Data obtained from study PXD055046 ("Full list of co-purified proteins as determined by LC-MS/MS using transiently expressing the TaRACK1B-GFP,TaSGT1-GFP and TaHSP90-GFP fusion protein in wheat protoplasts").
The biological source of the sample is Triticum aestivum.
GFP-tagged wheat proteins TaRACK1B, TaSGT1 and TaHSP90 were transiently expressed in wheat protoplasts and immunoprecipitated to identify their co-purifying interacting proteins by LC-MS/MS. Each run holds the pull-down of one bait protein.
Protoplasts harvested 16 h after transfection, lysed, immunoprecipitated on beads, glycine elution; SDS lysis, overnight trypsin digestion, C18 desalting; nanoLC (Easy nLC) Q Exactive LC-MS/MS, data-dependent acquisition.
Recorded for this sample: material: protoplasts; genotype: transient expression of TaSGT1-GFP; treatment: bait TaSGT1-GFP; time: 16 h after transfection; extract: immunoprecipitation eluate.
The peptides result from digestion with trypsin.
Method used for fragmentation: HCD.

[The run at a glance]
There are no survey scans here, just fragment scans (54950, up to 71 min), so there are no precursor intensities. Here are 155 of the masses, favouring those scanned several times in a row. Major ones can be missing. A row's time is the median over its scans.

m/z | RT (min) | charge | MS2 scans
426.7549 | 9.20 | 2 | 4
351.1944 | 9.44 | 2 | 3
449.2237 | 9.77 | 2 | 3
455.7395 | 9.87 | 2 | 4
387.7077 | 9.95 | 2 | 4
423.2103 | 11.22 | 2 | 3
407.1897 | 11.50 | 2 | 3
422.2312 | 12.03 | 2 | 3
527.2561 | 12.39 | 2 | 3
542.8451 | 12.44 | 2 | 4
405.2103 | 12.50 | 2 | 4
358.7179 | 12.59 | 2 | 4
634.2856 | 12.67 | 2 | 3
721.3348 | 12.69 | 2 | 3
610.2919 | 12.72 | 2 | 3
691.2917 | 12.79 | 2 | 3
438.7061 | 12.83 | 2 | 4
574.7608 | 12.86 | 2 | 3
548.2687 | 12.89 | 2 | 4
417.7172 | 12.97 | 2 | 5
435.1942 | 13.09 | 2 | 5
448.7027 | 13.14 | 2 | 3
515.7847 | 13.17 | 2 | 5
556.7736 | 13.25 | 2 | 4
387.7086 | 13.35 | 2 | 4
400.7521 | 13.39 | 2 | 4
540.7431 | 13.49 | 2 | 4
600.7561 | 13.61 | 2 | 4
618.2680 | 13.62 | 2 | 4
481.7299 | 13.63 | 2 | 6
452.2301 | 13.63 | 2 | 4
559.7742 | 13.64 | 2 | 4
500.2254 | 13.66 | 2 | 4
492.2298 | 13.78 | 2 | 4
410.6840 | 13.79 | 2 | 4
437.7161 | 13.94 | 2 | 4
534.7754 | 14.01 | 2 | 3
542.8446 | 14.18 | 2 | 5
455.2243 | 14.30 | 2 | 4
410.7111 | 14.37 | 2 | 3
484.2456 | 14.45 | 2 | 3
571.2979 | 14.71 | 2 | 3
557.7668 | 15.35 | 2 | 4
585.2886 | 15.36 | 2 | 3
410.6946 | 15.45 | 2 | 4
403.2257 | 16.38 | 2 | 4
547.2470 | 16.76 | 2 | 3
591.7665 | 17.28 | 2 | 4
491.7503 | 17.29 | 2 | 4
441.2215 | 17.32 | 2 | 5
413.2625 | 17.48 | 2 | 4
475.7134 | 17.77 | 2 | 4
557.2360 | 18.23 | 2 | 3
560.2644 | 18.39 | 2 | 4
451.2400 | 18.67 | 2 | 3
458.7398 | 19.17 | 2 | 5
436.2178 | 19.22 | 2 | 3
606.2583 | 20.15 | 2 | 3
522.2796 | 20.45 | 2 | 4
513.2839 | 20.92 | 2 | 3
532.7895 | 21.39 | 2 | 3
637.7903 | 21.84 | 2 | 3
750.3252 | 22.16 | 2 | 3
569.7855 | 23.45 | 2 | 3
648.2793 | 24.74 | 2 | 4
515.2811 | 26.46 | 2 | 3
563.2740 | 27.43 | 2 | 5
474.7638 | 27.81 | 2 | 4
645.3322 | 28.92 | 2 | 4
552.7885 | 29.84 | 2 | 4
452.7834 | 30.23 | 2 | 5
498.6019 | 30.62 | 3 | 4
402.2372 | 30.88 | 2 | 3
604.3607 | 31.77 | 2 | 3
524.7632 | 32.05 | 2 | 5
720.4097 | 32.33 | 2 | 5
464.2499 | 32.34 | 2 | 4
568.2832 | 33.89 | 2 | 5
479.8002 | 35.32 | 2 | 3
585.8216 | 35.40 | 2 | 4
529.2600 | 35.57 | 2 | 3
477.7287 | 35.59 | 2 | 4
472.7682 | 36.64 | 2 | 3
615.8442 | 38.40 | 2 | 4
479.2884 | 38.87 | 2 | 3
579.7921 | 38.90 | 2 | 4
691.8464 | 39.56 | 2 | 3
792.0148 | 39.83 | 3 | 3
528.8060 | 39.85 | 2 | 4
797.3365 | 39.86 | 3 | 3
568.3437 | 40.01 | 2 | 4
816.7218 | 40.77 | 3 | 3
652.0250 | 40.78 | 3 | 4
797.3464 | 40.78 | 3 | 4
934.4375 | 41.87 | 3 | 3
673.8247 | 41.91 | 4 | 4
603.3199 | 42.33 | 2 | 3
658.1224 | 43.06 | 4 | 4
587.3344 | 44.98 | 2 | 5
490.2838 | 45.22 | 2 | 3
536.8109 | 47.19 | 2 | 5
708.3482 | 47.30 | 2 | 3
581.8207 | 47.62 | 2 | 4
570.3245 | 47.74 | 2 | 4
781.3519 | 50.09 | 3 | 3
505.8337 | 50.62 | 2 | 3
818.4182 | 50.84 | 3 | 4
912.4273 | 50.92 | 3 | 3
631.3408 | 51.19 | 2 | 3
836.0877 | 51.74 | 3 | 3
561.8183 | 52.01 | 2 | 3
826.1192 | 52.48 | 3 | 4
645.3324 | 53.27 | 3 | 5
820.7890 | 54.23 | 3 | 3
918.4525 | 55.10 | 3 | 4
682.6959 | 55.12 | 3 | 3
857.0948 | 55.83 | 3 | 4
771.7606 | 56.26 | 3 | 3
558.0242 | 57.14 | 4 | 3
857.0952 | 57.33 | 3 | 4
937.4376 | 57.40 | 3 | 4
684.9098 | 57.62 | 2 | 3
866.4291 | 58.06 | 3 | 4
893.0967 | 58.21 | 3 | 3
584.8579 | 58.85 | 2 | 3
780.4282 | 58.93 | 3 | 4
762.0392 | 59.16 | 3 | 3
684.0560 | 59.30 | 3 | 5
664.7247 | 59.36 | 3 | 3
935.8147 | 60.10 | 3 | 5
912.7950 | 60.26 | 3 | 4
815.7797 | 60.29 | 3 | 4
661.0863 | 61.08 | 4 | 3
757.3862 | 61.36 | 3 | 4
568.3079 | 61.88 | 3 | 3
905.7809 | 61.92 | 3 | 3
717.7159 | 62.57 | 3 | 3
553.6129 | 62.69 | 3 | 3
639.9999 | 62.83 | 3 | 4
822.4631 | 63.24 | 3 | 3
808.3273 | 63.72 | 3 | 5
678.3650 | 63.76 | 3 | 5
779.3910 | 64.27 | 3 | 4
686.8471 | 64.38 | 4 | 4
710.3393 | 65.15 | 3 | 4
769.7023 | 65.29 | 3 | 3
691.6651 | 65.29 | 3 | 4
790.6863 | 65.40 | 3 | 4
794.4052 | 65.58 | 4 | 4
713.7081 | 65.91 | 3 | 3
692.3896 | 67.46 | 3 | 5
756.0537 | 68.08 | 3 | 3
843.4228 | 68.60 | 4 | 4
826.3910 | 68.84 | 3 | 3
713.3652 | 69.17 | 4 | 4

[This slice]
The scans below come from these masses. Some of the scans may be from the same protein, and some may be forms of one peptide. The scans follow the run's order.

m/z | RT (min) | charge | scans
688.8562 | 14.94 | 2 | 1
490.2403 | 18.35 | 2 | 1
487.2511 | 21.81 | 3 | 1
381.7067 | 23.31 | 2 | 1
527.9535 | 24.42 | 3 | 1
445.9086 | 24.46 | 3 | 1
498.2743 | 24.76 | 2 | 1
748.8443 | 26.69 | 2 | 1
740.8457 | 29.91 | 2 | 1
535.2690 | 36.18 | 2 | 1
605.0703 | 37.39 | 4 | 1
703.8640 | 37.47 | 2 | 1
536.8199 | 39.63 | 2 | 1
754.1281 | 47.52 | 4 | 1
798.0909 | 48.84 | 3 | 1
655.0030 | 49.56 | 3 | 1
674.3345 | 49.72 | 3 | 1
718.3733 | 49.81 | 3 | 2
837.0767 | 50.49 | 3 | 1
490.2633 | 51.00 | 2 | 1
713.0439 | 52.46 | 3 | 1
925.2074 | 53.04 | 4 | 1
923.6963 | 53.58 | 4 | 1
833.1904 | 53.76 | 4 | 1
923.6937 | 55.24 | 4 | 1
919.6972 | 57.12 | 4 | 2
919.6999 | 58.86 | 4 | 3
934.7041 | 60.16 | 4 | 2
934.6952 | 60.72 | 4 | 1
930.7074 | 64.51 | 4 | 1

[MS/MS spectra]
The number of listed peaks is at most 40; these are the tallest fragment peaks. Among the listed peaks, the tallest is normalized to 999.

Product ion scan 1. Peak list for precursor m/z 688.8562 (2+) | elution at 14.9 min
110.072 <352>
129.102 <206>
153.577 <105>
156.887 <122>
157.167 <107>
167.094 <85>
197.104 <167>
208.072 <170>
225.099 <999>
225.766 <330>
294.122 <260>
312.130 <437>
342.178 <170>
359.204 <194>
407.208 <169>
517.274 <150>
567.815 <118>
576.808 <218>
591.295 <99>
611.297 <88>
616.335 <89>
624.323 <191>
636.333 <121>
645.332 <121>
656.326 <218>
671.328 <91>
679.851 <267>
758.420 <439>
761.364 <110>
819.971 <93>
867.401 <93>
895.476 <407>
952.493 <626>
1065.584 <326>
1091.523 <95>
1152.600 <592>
Match: SHSLGHAAVSAPSR, very strong
Source protein: C3H1-type domain-containing protein (CFC21_019262, A0A9R1J4P7)
Assigned peaks: imm(H) 110.07; a2 197.10; b2 225.10; b3-H2O 294.12; b3 312.13; y3-NH3 342.18; y3 359.20; b4-H2O 407.21; y5 517.27; y12-H2O++ 567.82; y12++ 576.81; y6 616.34; y13-H2O++ 636.33; y13++ 645.33; precursor-H2O++ 679.85; y8 758.42; b8 761.36; y9 895.48; y10 952.49; y11 1065.58; y12 1152.60

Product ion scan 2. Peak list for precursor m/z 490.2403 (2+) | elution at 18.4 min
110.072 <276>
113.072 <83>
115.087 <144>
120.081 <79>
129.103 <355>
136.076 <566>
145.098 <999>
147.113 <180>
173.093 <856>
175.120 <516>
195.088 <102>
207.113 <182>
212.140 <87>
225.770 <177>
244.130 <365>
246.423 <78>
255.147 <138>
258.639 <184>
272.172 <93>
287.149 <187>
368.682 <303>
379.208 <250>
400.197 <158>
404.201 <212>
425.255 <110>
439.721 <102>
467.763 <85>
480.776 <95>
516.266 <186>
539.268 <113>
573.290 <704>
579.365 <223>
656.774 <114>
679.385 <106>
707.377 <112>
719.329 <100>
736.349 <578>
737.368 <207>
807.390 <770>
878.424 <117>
Match: TAAYGHFGR, very strong
Source protein: S-adenosylmethionine synthase (LOC123145026, A0A1D6B308)
Assigned peaks: imm(H) 110.07; imm(F) 120.08; imm(Y) 136.08; a2 145.10; b2 173.09; y1 175.12; GH internal 195.09; b3 244.13; y4++ 258.64; y5++ 287.15; y6++ 368.68; y3 379.21; y7++ 404.20; y8++ 439.72; y4 516.27; y5 573.29; y6-NH3 719.33; y6 736.35; y7 807.39; y8 878.42

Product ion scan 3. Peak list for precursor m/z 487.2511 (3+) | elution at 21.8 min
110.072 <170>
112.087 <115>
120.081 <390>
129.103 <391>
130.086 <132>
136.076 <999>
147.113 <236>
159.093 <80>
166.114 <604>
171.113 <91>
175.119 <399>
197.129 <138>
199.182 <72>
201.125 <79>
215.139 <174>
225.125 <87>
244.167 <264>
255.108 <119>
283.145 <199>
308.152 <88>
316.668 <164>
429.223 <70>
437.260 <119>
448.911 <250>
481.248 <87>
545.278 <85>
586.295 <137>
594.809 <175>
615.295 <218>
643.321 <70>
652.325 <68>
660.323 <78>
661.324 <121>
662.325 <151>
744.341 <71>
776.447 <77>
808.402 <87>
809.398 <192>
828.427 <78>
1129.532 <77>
Match: DRVQSLEWDRR, very strong
Source protein: PsbP C-terminal domain-containing protein (CFC21_076376, A0A9R1HS01)
Assigned peaks: imm(R-NH3) 112.09; imm(W) 159.09; y2++ 166.11; y1 175.12; b2-NH3 255.11; y4-NH3++ 308.15; y4++ 316.67; y3-NH3 429.22; y10+++ 448.91; y7++ 481.25; y8++ 545.28; b5 586.30; y9++ 594.81; b10++ 643.32; y5-NH3 744.34; b7 828.43; b9 1129.53

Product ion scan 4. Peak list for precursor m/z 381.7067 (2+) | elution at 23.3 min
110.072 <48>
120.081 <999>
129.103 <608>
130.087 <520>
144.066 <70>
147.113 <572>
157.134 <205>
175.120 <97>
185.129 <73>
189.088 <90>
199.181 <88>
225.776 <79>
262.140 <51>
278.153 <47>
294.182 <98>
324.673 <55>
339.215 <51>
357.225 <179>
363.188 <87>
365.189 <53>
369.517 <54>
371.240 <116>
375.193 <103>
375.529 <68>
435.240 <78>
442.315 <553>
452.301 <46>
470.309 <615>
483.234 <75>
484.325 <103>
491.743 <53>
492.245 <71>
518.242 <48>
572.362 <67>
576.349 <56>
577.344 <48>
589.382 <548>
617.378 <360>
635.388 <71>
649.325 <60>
Match: none found

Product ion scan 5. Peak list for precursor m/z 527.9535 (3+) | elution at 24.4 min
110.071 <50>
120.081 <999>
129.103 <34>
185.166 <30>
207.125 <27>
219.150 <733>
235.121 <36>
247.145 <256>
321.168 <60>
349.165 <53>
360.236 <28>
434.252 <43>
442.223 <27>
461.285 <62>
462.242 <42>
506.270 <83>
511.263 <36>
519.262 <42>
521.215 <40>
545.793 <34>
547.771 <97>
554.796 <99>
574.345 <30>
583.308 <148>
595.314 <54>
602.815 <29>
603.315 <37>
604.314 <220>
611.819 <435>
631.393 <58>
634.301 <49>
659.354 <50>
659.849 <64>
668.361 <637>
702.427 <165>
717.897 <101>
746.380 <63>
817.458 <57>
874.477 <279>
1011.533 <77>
Match: FVIGGPHGDAGLTGRK, very strong
Source protein: S-adenosylmethionine synthase (LOC123145026, A0A1D6B308)
Assigned peaks: imm(H) 110.07; imm(F) 120.08; y1-H2O 129.10; PH-CO internal 207.13; a2 219.15; PH internal 235.12; b2 247.15; GGPH internal 349.17; y3 360.24; y4 461.29; y10++ 506.27; y11-H2O++ 545.79; y11++ 554.80; y12++ 583.31; b13-H2O++ 602.82; b13-H2O++ isotope 603.32; b13++ 611.82; y6 631.39; y14-H2O++ 659.35; y14-NH3++ 659.85; y14++ 668.36; y7 702.43; y15++ 717.90; y8 817.46; y9 874.48; y10 1011.53

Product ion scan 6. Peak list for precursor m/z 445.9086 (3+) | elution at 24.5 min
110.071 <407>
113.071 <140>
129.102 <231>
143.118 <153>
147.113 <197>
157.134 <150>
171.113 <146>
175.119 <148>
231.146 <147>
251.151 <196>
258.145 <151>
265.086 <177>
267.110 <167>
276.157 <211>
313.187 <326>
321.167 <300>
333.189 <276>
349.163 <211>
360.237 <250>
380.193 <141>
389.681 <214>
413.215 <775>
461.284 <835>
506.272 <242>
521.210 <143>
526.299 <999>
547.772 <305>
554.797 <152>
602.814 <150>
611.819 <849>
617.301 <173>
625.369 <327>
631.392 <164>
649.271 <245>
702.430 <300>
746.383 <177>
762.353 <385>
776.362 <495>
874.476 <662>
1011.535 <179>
Relative to scan 5, the neutral mass is about 246.13 Da lighter. Shared peaks include scan 5's y3, y4, y6, y7, y9, y10, y10++ and y11++.
Match: IGGPHGDAGLTGRK, very strong
Source protein: S-adenosylmethionine synthase (LOC123145026, A0A1D6B308)
Assigned peaks: imm(H) 110.07; y1-H2O 129.10; a2 143.12; y1 147.11; b2 171.11; y4++ 231.15; GGPH internal 349.16; y3 360.24; y4 461.28; y10++ 506.27; y11++ 554.80; y13-H2O++ 602.81; y13++ 611.82; y6 631.39; y7 702.43; b9 762.35; y9 874.48; y10 1011.54

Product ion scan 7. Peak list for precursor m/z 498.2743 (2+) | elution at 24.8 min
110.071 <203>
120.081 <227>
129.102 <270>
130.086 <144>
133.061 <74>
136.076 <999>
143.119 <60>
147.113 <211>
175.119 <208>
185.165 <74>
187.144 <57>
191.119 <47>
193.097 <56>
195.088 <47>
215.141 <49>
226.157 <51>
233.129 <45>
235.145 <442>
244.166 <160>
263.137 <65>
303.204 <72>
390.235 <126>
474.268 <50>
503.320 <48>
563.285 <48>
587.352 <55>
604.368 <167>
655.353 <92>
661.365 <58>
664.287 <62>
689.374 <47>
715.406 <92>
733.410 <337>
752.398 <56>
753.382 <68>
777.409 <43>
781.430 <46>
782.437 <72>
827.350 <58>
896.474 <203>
Match: VYETLSGVK, very strong
Source protein: Fructose-1,6-bisphosphate aldolase 21 (FBA21, A0A2P1E8U0)
Assigned peaks: y1-H2O 129.10; y1-NH3 130.09; imm(Y) 136.08; y1 147.11; TL-CO internal 187.14; TL internal 215.14; a2 235.15; b2 263.14; y3 303.20; y4 390.24; y5 503.32; y6 604.37; y7-H2O 715.41; y7 733.41; y8 896.47

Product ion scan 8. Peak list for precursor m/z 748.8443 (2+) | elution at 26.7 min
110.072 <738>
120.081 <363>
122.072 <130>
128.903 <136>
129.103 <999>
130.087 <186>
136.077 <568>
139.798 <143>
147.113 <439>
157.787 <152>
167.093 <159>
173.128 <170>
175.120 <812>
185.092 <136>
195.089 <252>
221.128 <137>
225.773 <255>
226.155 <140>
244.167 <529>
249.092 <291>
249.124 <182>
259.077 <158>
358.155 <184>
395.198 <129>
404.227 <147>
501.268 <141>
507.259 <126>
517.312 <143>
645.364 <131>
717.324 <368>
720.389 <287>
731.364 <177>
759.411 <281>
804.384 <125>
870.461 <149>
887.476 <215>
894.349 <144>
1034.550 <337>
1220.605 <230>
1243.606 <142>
Match: M(ox)EGEFQNQLTQR, very strong
Source protein: Exocyst subunit Exo70 family protein (CAMPLR22A2D_LOCUS5848, A0A9R1F1N2)
Assigned peaks: imm(F) 120.08; y1 175.12; a2 249.09; b2-H2O 259.08; y3 404.23; y4 517.31; y5 645.36; y6 759.41; y7 887.48; y8 1034.55; y10 1220.61

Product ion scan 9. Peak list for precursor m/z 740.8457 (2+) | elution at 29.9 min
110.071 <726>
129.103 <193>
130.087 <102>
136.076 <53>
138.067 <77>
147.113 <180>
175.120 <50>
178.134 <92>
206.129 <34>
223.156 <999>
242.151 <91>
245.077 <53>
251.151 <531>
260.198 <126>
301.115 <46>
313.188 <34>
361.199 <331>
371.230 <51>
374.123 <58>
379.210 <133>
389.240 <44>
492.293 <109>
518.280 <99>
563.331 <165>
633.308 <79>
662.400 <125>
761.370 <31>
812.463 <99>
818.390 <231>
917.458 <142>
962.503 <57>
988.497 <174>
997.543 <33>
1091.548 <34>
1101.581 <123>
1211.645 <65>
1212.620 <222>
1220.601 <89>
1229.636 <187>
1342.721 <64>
Match: MEGEFQNQLTQR, weak
Source protein: Exocyst subunit Exo70 family protein (CAMPLR22A2D_LOCUS5848, A0A9R1F1N2), if the peptide is right
Assigned peaks: y1 175.12; y10 1220.60

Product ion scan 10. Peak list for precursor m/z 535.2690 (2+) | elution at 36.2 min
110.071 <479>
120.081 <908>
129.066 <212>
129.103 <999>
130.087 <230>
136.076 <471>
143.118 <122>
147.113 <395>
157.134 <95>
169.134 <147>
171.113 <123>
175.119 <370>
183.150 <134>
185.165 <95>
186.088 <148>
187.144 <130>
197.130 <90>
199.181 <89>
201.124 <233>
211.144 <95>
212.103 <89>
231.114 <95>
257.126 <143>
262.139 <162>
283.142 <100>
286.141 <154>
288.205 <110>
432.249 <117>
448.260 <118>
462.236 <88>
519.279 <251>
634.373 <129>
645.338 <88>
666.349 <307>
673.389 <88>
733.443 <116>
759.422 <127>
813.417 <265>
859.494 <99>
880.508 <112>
Match: AGQFFSGLDK, very strong
Source protein: Fructose-1,6-bisphosphate aldolase 21 (FBA21, A0A2P1E8U0)
Assigned peaks: imm(F) 120.08; b2 129.07; y1-H2O 129.10; y1-NH3 130.09; y1 147.11; b3 257.13; y2 262.14; GLD internal 286.14; y4 432.25; y8-H2O++ 462.24; y5 519.28; y6 666.35; y7 813.42

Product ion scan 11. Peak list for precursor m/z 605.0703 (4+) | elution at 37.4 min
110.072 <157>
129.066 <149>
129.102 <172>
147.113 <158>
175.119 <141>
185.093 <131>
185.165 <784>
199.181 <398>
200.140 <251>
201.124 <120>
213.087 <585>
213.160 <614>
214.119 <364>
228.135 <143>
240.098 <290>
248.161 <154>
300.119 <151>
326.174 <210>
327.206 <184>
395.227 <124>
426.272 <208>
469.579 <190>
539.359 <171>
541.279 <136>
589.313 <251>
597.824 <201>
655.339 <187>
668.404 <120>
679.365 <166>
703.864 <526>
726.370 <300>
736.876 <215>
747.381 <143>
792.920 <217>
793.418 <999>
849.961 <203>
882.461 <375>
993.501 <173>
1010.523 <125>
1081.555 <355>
Match: VLVNIEQQSPDIAQGVHGHFTK, very strong
Source protein: S-adenosylmethionine synthase (LOC123145026, A0A1D6B308)
Assigned peaks: imm(H) 110.07; y1-H2O 129.10; y1 147.11; SP internal 185.09; a2 185.17; NI-CO internal 200.14; PD internal 213.09; b2 213.16; VN internal 214.12; NI internal 228.14; y2 248.16; SPD internal 300.12; PDI internal 326.17; LVN internal 327.21; y3 395.23; b4 426.27; y13+++ 469.58; b5 539.36; y10++ 541.28; y5 589.31; y11++ 597.82; y12++ 655.34; b6 668.40; y13++ 703.86; y6 726.37; y14++ 747.38; y8 882.46; y9-NH3 993.50; y9 1010.52; y10 1081.56

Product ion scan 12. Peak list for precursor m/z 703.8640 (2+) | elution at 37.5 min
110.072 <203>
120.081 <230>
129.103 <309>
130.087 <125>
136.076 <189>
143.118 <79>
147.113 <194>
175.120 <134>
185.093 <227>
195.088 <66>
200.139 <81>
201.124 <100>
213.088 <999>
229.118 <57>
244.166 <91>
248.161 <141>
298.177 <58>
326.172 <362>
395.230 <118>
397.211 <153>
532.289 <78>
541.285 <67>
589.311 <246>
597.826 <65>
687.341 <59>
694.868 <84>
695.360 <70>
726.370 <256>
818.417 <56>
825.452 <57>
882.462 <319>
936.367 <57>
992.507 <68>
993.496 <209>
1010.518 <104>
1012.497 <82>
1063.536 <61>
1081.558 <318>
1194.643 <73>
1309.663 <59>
Compared with scan 11, the neutral mass is about 1010.54 Da lighter. Recurring here: scan 11's y3, y5, y6, y8, y9, y10, y10++ and y11++.
Match: PDIAQGVHGHFTK, very strong
Source protein: S-adenosylmethionine synthase (LOC123145026, A0A1D6B308)
Assigned peaks: imm(H) 110.07; imm(F) 120.08; y1-H2O 129.10; y1-NH3 130.09; y1 147.11; a2 185.09; HG internal 195.09; DI-CO internal 201.12; b2 213.09; DI internal 229.12; y2 248.16; a3 298.18; b3 326.17; y3 395.23; b4 397.21; y4 532.29; y10++ 541.29; y5 589.31; y11++ 597.83; y6 726.37; b8 818.42; y8 882.46; y9-H2O 992.51; y9-NH3 993.50; y9 1010.52; b10 1012.50; y10 1081.56; y11 1194.64; y12 1309.66

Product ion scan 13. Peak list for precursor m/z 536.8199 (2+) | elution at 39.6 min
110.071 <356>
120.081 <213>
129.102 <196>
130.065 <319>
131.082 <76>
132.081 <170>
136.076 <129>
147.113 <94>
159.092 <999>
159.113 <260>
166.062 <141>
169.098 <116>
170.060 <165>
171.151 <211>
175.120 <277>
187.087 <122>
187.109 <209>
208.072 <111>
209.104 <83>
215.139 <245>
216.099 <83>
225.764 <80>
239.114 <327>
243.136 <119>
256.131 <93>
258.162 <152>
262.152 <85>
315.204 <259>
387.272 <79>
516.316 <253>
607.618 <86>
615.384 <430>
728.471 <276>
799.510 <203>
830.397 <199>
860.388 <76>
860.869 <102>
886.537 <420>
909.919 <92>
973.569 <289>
Match: VSSALVEIVR, very strong
Source protein: Fructose-1,6-bisphosphate aldolase 21 (FBA21, A0A2P1E8U0)
Assigned peaks: a2 159.11; b2-H2O 169.10; y1 175.12; b2 187.11; b3-H2O 256.13; y3 387.27; y4 516.32; y5 615.38; y6 728.47; y7 799.51; y8 886.54; y9 973.57

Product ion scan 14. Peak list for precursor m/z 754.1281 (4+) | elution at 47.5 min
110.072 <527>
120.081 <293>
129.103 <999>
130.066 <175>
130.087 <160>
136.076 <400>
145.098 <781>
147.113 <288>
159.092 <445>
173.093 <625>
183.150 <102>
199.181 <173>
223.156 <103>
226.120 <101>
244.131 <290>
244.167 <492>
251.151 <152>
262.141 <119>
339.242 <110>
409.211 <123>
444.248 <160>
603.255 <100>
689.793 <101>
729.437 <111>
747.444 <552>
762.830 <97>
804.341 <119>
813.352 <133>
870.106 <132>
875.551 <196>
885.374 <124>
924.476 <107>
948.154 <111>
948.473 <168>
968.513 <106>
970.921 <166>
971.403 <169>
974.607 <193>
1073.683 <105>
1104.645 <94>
Match: TAAYGHFGRDDADFTWEVVKPLKFDK, strong
Source protein: S-adenosylmethionine synthase (LOC123145026, A0A1D6B308)
Assigned peaks: imm(H) 110.07; imm(F) 120.08; y1-H2O 129.10; y1-NH3 130.09; imm(Y) 136.08; a2 145.10; y1 147.11; imm(W) 159.09; b2 173.09; b3-H2O 226.12; b3 244.13; y2 262.14; KPL internal 339.24; y3 409.21; y6-H2O 729.44; y6 747.44; b14++ 762.83; b15++ 813.35; y7 875.55; b17++ 970.92; y8 974.61; y9 1073.68

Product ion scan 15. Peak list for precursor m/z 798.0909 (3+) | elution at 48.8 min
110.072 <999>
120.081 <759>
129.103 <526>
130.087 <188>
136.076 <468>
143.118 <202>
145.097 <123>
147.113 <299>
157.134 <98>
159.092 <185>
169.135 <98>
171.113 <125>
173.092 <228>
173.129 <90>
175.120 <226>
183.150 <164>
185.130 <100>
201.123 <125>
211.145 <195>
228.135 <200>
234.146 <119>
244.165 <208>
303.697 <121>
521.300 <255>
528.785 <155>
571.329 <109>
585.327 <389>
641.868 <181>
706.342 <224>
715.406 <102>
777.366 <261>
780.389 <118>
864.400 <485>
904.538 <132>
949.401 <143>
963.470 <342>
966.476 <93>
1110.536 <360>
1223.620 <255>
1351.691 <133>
Match: IPLHVSSVAHQLFVSGSASGWGR, very strong
Source protein: Fructose-1,6-bisphosphate aldolase 21 (FBA21, A0A2P1E8U0)
Assigned peaks: imm(H) 110.07; imm(F) 120.08; VA-CO internal 143.12; imm(W) 159.09; VA internal 171.11; y1 175.12; a2 183.15; b2 211.15; b10++ 521.30; b11++ 585.33; b12++ 641.87; b13++ 715.41; y8 777.37; y15++ 780.39; y9 864.40; y10 963.47; y11 1110.54; y12 1223.62; y13 1351.69

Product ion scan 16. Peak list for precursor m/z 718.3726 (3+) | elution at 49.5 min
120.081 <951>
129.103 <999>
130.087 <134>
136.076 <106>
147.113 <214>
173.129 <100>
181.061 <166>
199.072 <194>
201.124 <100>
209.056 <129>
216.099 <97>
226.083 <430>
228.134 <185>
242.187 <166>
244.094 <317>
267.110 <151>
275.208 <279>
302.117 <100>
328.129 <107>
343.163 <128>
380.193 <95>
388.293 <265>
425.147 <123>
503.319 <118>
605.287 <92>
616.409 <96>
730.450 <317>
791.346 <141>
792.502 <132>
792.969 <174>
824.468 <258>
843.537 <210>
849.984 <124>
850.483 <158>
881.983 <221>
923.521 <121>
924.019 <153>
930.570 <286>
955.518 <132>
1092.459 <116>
Match: ENFDFRPGM(ox)ISINLDLKK, very strong
Source protein: S-adenosylmethionine synthase (LOC123145026, A0A1D6B308)
Assigned peaks: imm(F) 120.08; y1-H2O 129.10; y1-NH3 130.09; y1 147.11; IS-CO internal 173.13; IS internal 201.12; a2 216.10; b2-H2O 226.08; IN internal 228.13; LK internal 242.19; b2 244.09; y2 275.21; PGM(ox) internal 302.12; NLD internal 343.16; y3 388.29; y4 503.32; y5 616.41; y6 730.45; b6-H2O 791.35; y14++ 824.47; y7 843.54; y15-CH4SO++ 849.98; y15-CH4SO++ isotope 850.48; y15++ 881.98; y16-CH4SO++ 923.52; y16-CH4SO++ isotope 924.02; y8 930.57; y16++ 955.52; b9-H2O 1092.46

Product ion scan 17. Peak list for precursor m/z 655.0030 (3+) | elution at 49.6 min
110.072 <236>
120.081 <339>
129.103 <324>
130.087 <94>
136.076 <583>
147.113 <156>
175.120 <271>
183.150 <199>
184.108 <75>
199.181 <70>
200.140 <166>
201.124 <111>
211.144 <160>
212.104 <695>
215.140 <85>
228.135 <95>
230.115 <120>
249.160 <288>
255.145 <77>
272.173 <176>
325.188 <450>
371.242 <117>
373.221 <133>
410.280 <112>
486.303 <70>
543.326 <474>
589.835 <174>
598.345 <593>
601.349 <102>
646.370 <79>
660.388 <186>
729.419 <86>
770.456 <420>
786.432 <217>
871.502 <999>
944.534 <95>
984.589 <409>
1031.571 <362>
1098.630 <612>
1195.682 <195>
Match: TQVTVEYLNEGGAMVPVR, strong or TQVTVEYLNEGGAMVVPR, very weak
These differ by one swap of neighbours.
Source protein: a variant or close relative of S-adenosylmethionine synthase (LOC123145026, A0A1D6B308)
Assigned peaks (best match): imm(Y) 136.08; y1 175.12; b2-H2O 212.10; b2 230.12; y3 371.24; y5 601.35; y8 786.43
Likely interfering peptide: IPNITNLGLTPR, 2+, precursor 654.89. Ions: b2 211.14; y2 272.17; b3 325.19; y3 373.22; y4 486.30; y5 543.33; y7 770.46; y8 871.50; y9 984.59; y10 1098.63; y11 1195.68

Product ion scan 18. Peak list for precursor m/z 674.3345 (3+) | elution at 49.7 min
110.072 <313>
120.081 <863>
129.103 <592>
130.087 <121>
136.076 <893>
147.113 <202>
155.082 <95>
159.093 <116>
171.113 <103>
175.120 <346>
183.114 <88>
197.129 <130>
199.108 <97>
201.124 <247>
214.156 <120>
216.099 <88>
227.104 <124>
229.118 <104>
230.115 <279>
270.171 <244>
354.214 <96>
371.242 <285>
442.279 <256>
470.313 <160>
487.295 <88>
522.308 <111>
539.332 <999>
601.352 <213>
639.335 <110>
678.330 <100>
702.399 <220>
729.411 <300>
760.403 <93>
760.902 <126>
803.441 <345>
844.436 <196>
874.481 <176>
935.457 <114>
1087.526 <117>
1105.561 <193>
Match: TQVTVEYLNEDGAMVPVR, strong
Source protein: S-adenosylmethionine synthase (LOC123145026, A0A1D6B308)
Assigned peaks: imm(Y) 136.08; y1 175.12; b2 230.12; y3-NH3 354.21; y3 371.24; y4 470.31; y5 601.35; y7 729.41; y8 844.44; y10 1087.53

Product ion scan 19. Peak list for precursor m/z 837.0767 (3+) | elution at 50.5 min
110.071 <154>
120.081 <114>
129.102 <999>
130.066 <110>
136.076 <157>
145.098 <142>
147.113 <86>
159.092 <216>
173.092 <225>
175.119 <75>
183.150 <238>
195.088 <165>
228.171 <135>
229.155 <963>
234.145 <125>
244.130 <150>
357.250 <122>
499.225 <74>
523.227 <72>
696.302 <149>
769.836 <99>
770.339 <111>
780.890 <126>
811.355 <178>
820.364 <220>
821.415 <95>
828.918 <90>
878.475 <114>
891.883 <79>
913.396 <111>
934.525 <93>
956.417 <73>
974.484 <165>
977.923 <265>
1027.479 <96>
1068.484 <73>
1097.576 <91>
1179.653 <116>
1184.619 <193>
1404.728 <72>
Match: TAAYGHFGREDADFTWEVVKPL, strong
Source protein: a variant or close relative of S-adenosylmethionine synthase (LOC123145026, A0A1D6B308)
Assigned peaks: imm(H) 110.07; imm(F) 120.08; imm(Y) 136.08; a2 145.10; imm(W) 159.09; b2 173.09; GH internal 195.09; VK internal 228.17; y2 229.16; b3 244.13; y3 357.25; b13++ 696.30; b14++ 769.84; b14++ isotope 770.34; b15-H2O++ 811.36; b15++ 820.36; b16++ 913.40; b17++ 977.92; b19-NH3++ 1068.48

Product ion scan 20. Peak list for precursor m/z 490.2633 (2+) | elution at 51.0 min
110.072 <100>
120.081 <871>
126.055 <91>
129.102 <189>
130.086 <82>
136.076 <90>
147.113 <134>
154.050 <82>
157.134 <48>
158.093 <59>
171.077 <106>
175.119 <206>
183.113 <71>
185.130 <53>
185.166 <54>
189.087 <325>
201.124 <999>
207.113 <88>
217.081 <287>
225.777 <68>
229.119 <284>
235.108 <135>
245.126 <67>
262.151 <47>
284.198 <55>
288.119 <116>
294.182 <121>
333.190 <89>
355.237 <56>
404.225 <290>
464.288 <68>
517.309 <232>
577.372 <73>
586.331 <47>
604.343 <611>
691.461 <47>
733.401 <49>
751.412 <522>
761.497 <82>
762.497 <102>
Match: DLFSLAASR, very strong
Source protein: Pentacotripeptide-repeat region of PRORP domain-containing protein (CFC21_006465, A0A9R1DC23)
Assigned peaks: imm(F) 120.08; LA-CO internal 157.13; y1-NH3 158.09; y1 175.12; LA internal 185.13; a2 201.12; FS-CO internal 207.11; b2 229.12; FS internal 235.11; y2-NH3 245.13; y2 262.15; y3 333.19; y4 404.23; y5 517.31; y6-H2O 586.33; y6 604.34; y7-H2O 733.40; y7 751.41

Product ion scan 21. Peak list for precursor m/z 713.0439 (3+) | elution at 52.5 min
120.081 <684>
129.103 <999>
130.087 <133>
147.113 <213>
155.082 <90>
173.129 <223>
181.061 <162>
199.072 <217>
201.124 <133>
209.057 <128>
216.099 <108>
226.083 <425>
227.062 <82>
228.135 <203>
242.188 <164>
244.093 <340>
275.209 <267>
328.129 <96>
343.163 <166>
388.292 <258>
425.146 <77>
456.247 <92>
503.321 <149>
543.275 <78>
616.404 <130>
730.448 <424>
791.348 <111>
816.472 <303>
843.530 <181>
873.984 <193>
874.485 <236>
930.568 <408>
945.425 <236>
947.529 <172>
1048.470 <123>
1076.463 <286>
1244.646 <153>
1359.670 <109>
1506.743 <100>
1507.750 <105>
Against scan 16, this peptide measures about 15.99 Da lighter. Shared peaks include that scan's y1, y2, y3, y4, y5, y6, y7 and y8. Moved by the same mass, divided by the ion's charge: that scan's y14++ to 816.47, y15++ to 873.98.
Match: ENFDFRPGMISINLDLKK, very strong
Source protein: S-adenosylmethionine synthase (LOC123145026, A0A1D6B308)
Assigned peaks: imm(F) 120.08; y1-H2O 129.10; y1-NH3 130.09; y1 147.11; PG internal 155.08; IS-CO internal 173.13; IS internal 201.12; a2 216.10; b2-H2O 226.08; IN internal 228.14; LK internal 242.19; b2 244.09; y2 275.21; NLD internal 343.16; y3 388.29; INLD internal 456.25; y4 503.32; y5 616.40; y6 730.45; b6-H2O 791.35; y14++ 816.47; y7 843.53; y15++ 873.98; y15++ isotope 874.49; y8 930.57; b8-H2O 945.43; b9-H2O 1076.46

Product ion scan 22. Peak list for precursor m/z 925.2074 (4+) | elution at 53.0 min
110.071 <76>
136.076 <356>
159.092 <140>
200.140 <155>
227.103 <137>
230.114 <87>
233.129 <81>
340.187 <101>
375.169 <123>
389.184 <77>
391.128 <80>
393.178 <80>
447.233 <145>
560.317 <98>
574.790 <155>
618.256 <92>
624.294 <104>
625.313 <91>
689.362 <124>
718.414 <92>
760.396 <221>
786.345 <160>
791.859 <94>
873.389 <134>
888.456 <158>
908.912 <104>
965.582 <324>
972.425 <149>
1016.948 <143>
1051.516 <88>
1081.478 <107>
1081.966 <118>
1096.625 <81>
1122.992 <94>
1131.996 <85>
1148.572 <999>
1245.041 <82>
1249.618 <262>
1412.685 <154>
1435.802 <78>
Match: RPEEVGAGDQGIM(ox)FGYATHETPELMPLSHVLATK, weak
Source protein: a variant or close relative of S-adenosylmethionine synthase (LOC123145026, A0A1D6B308), if the peptide is right
Assigned peaks: imm(H) 110.07; imm(Y) 136.08; PEL internal 340.19; GYAT internal 393.18; y13++ 718.41; y9 965.58; b19++ 1016.95; b20++ 1081.48; y10 1096.63; b21-H2O++ 1122.99; b21++ 1132.00; b23++ 1245.04; y13 1435.80
Likely interfering peptide: NIM(ox)ENPAWYTQYTPYQAEISQGR, 3+, precursor 926.10. Ions: b3 375.17; y4 447.23; y5 560.32; b5 618.26; y6 689.36; y7 760.40; b7 786.35; y8 888.46; b8 972.43; y9 1051.52; y10 1148.57; y11 1249.62; y12 1412.69

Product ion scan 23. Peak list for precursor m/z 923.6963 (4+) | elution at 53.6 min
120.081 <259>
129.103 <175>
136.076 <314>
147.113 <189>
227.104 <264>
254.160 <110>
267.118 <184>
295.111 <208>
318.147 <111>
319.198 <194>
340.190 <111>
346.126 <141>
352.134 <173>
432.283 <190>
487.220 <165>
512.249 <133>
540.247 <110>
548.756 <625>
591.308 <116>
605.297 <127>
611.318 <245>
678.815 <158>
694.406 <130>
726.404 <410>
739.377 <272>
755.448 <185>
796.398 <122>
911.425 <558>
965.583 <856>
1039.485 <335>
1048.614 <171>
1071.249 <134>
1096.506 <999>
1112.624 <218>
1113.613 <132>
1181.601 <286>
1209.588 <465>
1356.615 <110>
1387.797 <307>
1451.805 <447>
Match: RPEEVGAGDQGIM(ox)FGYATDETPELM(ox)PLSHVLATK, weak
Source protein: S-adenosylmethionine synthase (LOC123145026, A0A1D6B308), if the peptide is right
Assigned peaks: imm(F) 120.08; y1-H2O 129.10; imm(Y) 136.08; y1 147.11; PE internal 227.10; b2 254.16; M(ox)F-CO internal 267.12; M(ox)F internal 295.11; GIM(ox) internal 318.15; y3 319.20; PEL internal 340.19; TDE internal 346.13; M(ox)FG internal 352.13; y4 432.28; b4 512.25; b11-NH3++ 540.25; b11++ 548.76; b12++ 605.30; b5 611.32; b13++ 678.82; y13-CH4SO++ 694.41; y13++ 726.40; b7 739.38; y7 755.45; b8 796.40; b9 911.43; y9 965.58; b10 1039.49; y10-CH4SO 1048.61; b11 1096.51; y10 1112.62; a12 1181.60; b12 1209.59; b13 1356.62; y13-CH4SO 1387.80; y13 1451.81

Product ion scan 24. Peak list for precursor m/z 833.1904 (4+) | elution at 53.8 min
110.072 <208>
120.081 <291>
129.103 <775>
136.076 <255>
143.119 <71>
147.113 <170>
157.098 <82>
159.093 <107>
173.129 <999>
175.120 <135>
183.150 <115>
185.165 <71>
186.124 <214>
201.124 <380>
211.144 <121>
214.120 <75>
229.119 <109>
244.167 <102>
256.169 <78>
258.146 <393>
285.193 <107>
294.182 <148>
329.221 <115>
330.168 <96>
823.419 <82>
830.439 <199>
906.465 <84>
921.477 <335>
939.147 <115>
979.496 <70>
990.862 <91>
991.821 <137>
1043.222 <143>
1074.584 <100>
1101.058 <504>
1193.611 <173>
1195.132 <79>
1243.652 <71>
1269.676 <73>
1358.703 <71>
Match: unknown

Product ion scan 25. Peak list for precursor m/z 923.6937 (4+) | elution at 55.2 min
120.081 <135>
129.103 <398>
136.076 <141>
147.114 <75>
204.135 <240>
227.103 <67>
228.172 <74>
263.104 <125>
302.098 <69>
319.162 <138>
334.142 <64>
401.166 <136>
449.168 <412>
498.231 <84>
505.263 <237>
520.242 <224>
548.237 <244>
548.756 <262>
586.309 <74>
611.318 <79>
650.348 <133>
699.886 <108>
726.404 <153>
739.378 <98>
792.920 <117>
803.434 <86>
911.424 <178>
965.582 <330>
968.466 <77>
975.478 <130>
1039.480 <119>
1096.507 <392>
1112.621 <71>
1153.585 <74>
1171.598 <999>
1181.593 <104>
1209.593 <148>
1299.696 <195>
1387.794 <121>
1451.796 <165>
Match: RPEDIGAGDQGIM(ox)FGYATDETPELM(ox)PLSHVLATK, weak
Source protein: a variant or close relative of S-adenosylmethionine synthase (LOC123145026, A0A1D6B308), if the peptide is right
Assigned peaks: imm(F) 120.08; y1-H2O 129.10; imm(Y) 136.08; y1 147.11; b4 498.23; b10++ 520.24; b11++ 548.76; b5 611.32; y13++ 726.40; b7 739.38; b9 911.42; y9 965.58; b10 1039.48; b11 1096.51; y10 1112.62; a12 1181.59; b12 1209.59; y13-CH4SO 1387.79; y13 1451.80

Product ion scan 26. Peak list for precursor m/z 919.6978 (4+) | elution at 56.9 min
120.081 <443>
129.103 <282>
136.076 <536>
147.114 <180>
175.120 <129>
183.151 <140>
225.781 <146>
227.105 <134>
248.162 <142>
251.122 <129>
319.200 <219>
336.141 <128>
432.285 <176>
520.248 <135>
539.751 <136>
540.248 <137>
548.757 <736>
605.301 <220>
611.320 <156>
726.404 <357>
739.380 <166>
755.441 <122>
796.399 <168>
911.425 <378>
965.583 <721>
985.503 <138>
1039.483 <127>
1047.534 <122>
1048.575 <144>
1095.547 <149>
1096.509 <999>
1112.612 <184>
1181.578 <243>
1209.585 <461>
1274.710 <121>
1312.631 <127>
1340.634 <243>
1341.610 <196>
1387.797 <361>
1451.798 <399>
Match: RPEEVGAGDQGIMFGYATDETPELM(ox)PLSHVLATK, very weak or RPEDIGAGDQGIMFGYATDETPELM(ox)PLSHVLATK, very weak
Source protein: S-adenosylmethionine synthase (LOC123145026, A0A1D6B308), if the peptide is right
Assigned peaks (best match): imm(F) 120.08; y1-H2O 129.10; imm(Y) 136.08; y1 147.11; PE internal 227.11; y2 248.16; y3 319.20; MFG internal 336.14; y4 432.29; b10++ 520.25; b11-H2O++ 539.75; b11-NH3++ 540.25; b11++ 548.76; b12++ 605.30; b5 611.32; y13++ 726.40; b7 739.38; y7 755.44; b8 796.40; b9 911.43; y9 965.58; b10 1039.48; b11 1096.51; y10 1112.61; b12 1209.59; a13 1312.63; b13 1340.63; y13-CH4SO 1387.80; y13 1451.80

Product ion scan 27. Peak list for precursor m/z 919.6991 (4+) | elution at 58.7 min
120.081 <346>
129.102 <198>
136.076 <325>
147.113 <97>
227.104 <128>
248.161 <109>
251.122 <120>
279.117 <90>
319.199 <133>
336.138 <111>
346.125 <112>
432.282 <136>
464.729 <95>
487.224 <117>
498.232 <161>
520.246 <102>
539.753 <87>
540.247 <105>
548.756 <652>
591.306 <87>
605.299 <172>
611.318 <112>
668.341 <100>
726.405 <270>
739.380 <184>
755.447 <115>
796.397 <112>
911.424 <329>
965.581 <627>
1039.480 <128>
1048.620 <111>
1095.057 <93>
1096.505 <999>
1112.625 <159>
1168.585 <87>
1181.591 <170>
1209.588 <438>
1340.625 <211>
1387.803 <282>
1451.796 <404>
Match: RPEDIGAGDQGIMFGYATDETPELM(ox)PLSHVLATK, moderate
Source protein: a variant or close relative of S-adenosylmethionine synthase (LOC123145026, A0A1D6B308), if the peptide is right
Assigned peaks: imm(F) 120.08; y1-H2O 129.10; imm(Y) 136.08; y1 147.11; PE internal 227.10; y2 248.16; MF-CO internal 251.12; MF internal 279.12; y3 319.20; MFG internal 336.14; TDE internal 346.13; y4 432.28; PELM(ox) internal 487.22; b4 498.23; b10++ 520.25; b11-H2O++ 539.75; b11-NH3++ 540.25; b11++ 548.76; b12++ 605.30; b5 611.32; b6 668.34; y13++ 726.41; b7 739.38; y7 755.45; b8 796.40; b9 911.42; y9 965.58; b10 1039.48; y10-CH4SO 1048.62; y20++ 1095.06; b11 1096.51; y10 1112.63; y21++ 1168.59; a12 1181.59; b12 1209.59; b13 1340.63; y13-CH4SO 1387.80; y13 1451.80

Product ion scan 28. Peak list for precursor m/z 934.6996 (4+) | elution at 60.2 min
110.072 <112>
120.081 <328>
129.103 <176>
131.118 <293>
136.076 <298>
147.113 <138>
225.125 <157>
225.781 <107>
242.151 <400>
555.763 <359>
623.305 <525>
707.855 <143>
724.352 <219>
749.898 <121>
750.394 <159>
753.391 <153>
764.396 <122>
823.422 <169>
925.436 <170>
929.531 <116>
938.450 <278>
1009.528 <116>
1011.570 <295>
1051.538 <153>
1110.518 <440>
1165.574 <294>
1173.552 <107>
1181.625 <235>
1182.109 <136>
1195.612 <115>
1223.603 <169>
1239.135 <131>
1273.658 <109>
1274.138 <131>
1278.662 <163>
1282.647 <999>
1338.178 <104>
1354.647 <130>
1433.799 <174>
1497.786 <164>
Match: RPEEIGAGDQGIMFGYATDETPELM(ox)PLTHMLATK, weak
Source protein: a variant or close relative of S-adenosylmethionine synthase (LOC123145026, A0A1D6B308), if the peptide is right
Assigned peaks: imm(H) 110.07; imm(F) 120.08; y1-H2O 129.10; imm(Y) 136.08; y1 147.11; IGA internal 242.15; b11++ 555.76; b7 753.39; b9 925.44; y9 1011.57; b11 1110.52; a12 1195.61; b12 1223.60; b13 1354.65; y13 1497.79

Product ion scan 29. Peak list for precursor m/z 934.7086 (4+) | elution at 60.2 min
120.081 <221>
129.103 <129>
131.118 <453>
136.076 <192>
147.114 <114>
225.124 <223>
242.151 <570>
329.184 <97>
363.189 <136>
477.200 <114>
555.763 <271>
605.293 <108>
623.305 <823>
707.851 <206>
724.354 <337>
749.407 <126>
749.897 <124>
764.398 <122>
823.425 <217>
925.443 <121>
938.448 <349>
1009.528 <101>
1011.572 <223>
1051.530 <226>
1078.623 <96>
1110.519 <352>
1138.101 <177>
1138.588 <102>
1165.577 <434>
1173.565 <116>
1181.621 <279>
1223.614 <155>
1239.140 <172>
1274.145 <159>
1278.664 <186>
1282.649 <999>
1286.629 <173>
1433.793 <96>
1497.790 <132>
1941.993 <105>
Match: RPEEIGAGDQGIMFGYATDETPELM(ox)PLTHMLATK, weak
Source protein: a variant or close relative of S-adenosylmethionine synthase (LOC123145026, A0A1D6B308), if the peptide is right
Assigned peaks: imm(F) 120.08; y1-H2O 129.10; imm(Y) 136.08; y1 147.11; IGA internal 242.15; b11++ 555.76; y13++ 749.41; b9 925.44; b18-H2O++ 938.45; y9 1011.57; b11 1110.52; b12 1223.61; y13-CH4SO 1433.79; y13 1497.79

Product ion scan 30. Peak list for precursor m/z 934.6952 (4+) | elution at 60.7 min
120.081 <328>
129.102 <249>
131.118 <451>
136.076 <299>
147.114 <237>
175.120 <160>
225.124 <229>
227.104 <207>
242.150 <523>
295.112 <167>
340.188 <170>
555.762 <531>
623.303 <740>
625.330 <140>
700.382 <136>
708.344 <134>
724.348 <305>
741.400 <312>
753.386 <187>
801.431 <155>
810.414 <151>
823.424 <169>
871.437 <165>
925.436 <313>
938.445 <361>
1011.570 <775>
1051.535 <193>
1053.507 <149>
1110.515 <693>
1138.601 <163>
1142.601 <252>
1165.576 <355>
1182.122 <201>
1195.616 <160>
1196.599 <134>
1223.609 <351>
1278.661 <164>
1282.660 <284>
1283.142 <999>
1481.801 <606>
Match: RPEEIGAGDQGIM(ox)FGYATDETPELMPLTHMLATK, strong
Source protein: a variant or close relative of S-adenosylmethionine synthase (LOC123145026, A0A1D6B308)
Assigned peaks: imm(F) 120.08; y1-H2O 129.10; imm(Y) 136.08; y1 147.11; PE internal 227.10; IGA internal 242.15; M(ox)F internal 295.11; PEL internal 340.19; b11++ 555.76; b5 625.33; y6 700.38; y13++ 741.40; b7 753.39; y7 801.43; b8 810.41; b9 925.44; y9 1011.57; b10 1053.51; b11 1110.52; y10 1142.60; a12 1195.62; b12 1223.61; y13 1481.80

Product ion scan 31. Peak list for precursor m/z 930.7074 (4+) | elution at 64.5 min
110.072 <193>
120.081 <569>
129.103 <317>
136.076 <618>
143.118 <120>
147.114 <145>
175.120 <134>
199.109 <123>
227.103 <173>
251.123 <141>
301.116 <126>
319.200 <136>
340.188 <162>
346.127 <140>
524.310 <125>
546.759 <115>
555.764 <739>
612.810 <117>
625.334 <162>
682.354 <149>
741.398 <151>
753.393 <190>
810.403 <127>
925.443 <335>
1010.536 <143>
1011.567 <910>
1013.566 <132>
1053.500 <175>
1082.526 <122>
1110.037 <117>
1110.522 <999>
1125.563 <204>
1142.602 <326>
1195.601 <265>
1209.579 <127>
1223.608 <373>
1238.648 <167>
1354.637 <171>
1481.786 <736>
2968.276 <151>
Against scan 30, this peptide measures about 15.95 Da lighter. Recurring here: that scan's b11, b11++, b12, y1, y9, y10, y13 and y13++.
Match: RPEEIGAGDQGIMFGYATDETPELMPLTHMLATK, strong
Source protein: a variant or close relative of S-adenosylmethionine synthase (LOC123145026, A0A1D6B308)
Assigned peaks: imm(H) 110.07; imm(F) 120.08; y1-H2O 129.10; imm(Y) 136.08; y1 147.11; TP internal 199.11; PE internal 227.10; GDQ internal 301.12; y3 319.20; PEL internal 340.19; TDE internal 346.13; b11-H2O++ 546.76; b11++ 555.76; b5 625.33; b6 682.35; y13++ 741.40; b7 753.39; b8 810.40; b9 925.44; y9 1011.57; b10 1053.50; a11 1082.53; y20++ 1110.04; b11 1110.52; y10 1142.60; b12 1223.61; b13 1354.64; y13 1481.79

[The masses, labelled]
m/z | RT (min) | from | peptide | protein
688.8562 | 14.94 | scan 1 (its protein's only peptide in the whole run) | SHSLGHAAVSAPSR | C3H1-type domain-containing protein (A0A9R1J4P7) (rests on one peptide)
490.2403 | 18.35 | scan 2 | TAAYGHFGR | S-adenosylmethionine synthase (A0A1D6B308)
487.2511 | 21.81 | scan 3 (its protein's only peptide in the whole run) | DRVQSLEWDRR | PsbP C-terminal domain-containing protein (A0A9R1HS01) (rests on one peptide)
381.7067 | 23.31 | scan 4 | unknown | -
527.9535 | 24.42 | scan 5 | FVIGGPHGDAGLTGRK | S-adenosylmethionine synthase (A0A1D6B308)
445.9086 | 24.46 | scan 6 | IGGPHGDAGLTGRK | S-adenosylmethionine synthase (A0A1D6B308)
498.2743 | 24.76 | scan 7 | VYETLSGVK | FBA21
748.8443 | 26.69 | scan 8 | M(ox)EGEFQNQLTQR | Exocyst subunit Exo70 family protein (A0A9R1F1N2)
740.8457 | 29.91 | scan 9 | MEGEFQNQLTQR (uncertain) | Exocyst subunit Exo70 family protein (A0A9R1F1N2), if the peptide is right
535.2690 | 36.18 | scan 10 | AGQFFSGLDK | FBA21
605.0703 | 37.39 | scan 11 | VLVNIEQQSPDIAQGVHGHFTK | S-adenosylmethionine synthase (A0A1D6B308)
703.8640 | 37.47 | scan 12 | PDIAQGVHGHFTK | S-adenosylmethionine synthase (A0A1D6B308)
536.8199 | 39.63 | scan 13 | VSSALVEIVR | FBA21
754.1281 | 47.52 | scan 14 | TAAYGHFGRDDADFTWEVVKPLKFDK | S-adenosylmethionine synthase (A0A1D6B308)
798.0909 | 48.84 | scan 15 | IPLHVSSVAHQLFVSGSASGWGR | FBA21
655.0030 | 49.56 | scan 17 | TQVTVEYLNEGGAMVPVR | a variant or close relative of S-adenosylmethionine synthase (A0A1D6B308)
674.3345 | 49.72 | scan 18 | TQVTVEYLNEDGAMVPVR | S-adenosylmethionine synthase (A0A1D6B308)
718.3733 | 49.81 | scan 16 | ENFDFRPGM(ox)ISINLDLKK | S-adenosylmethionine synthase (A0A1D6B308)
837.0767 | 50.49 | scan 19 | TAAYGHFGREDADFTWEVVKPL | a variant or close relative of S-adenosylmethionine synthase (A0A1D6B308)
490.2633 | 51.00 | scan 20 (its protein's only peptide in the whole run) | DLFSLAASR | Pentacotripeptide-repeat region of PRORP domain-containing protein (A0A9R1DC23) (rests on one peptide)
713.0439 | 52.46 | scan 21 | ENFDFRPGMISINLDLKK | S-adenosylmethionine synthase (A0A1D6B308)
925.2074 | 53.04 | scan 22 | RPEEVGAGDQGIM(ox)FGYATHETPELMPLSHVLATK (uncertain) | a variant or close relative of S-adenosylmethionine synthase (A0A1D6B308), if the peptide is right
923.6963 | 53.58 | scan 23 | RPEEVGAGDQGIM(ox)FGYATDETPELM(ox)PLSHVLATK (only a guess) | S-adenosylmethionine synthase (A0A1D6B308), if the peptide is right
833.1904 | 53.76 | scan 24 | unknown | -
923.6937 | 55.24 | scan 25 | RPEDIGAGDQGIM(ox)FGYATDETPELM(ox)PLSHVLATK (only a guess) | a variant or close relative of S-adenosylmethionine synthase (A0A1D6B308), if the peptide is right
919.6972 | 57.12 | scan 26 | RPEEVGAGDQGIMFGYATDETPELM(ox)PLSHVLATK (only a guess) | S-adenosylmethionine synthase (A0A1D6B308), if the peptide is right
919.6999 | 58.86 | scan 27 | RPEDIGAGDQGIMFGYATDETPELM(ox)PLSHVLATK (uncertain) | a variant or close relative of S-adenosylmethionine synthase (A0A1D6B308), if the peptide is right
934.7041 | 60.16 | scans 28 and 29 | RPEEIGAGDQGIMFGYATDETPELM(ox)PLTHMLATK (uncertain) | a variant or close relative of S-adenosylmethionine synthase (A0A1D6B308), if the peptide is right
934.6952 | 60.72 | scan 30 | RPEEIGAGDQGIM(ox)FGYATDETPELMPLTHMLATK | a variant or close relative of S-adenosylmethionine synthase (A0A1D6B308)
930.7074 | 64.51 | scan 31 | RPEEIGAGDQGIMFGYATDETPELMPLTHMLATK | a variant or close relative of S-adenosylmethionine synthase (A0A1D6B308)

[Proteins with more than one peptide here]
- Scans 2, 5, 6, 11, 12, 14, 16, 17, 18, 19, 21, 30 and 31: 11 peptides of S-adenosylmethionine synthase (LOC123145026, A0A1D6B308) or of its close relatives. Scans 22, 23, 25, 26, 27, 28 and 29 may belong here too.
- Scans 7, 10, 13 and 15: 4 peptides of Fructose-1,6-bisphosphate aldolase 21 (FBA21, A0A2P1E8U0). These scans cover residues 159-168, 585-607, 616-624 and 1015-1024 of its 1383 residues.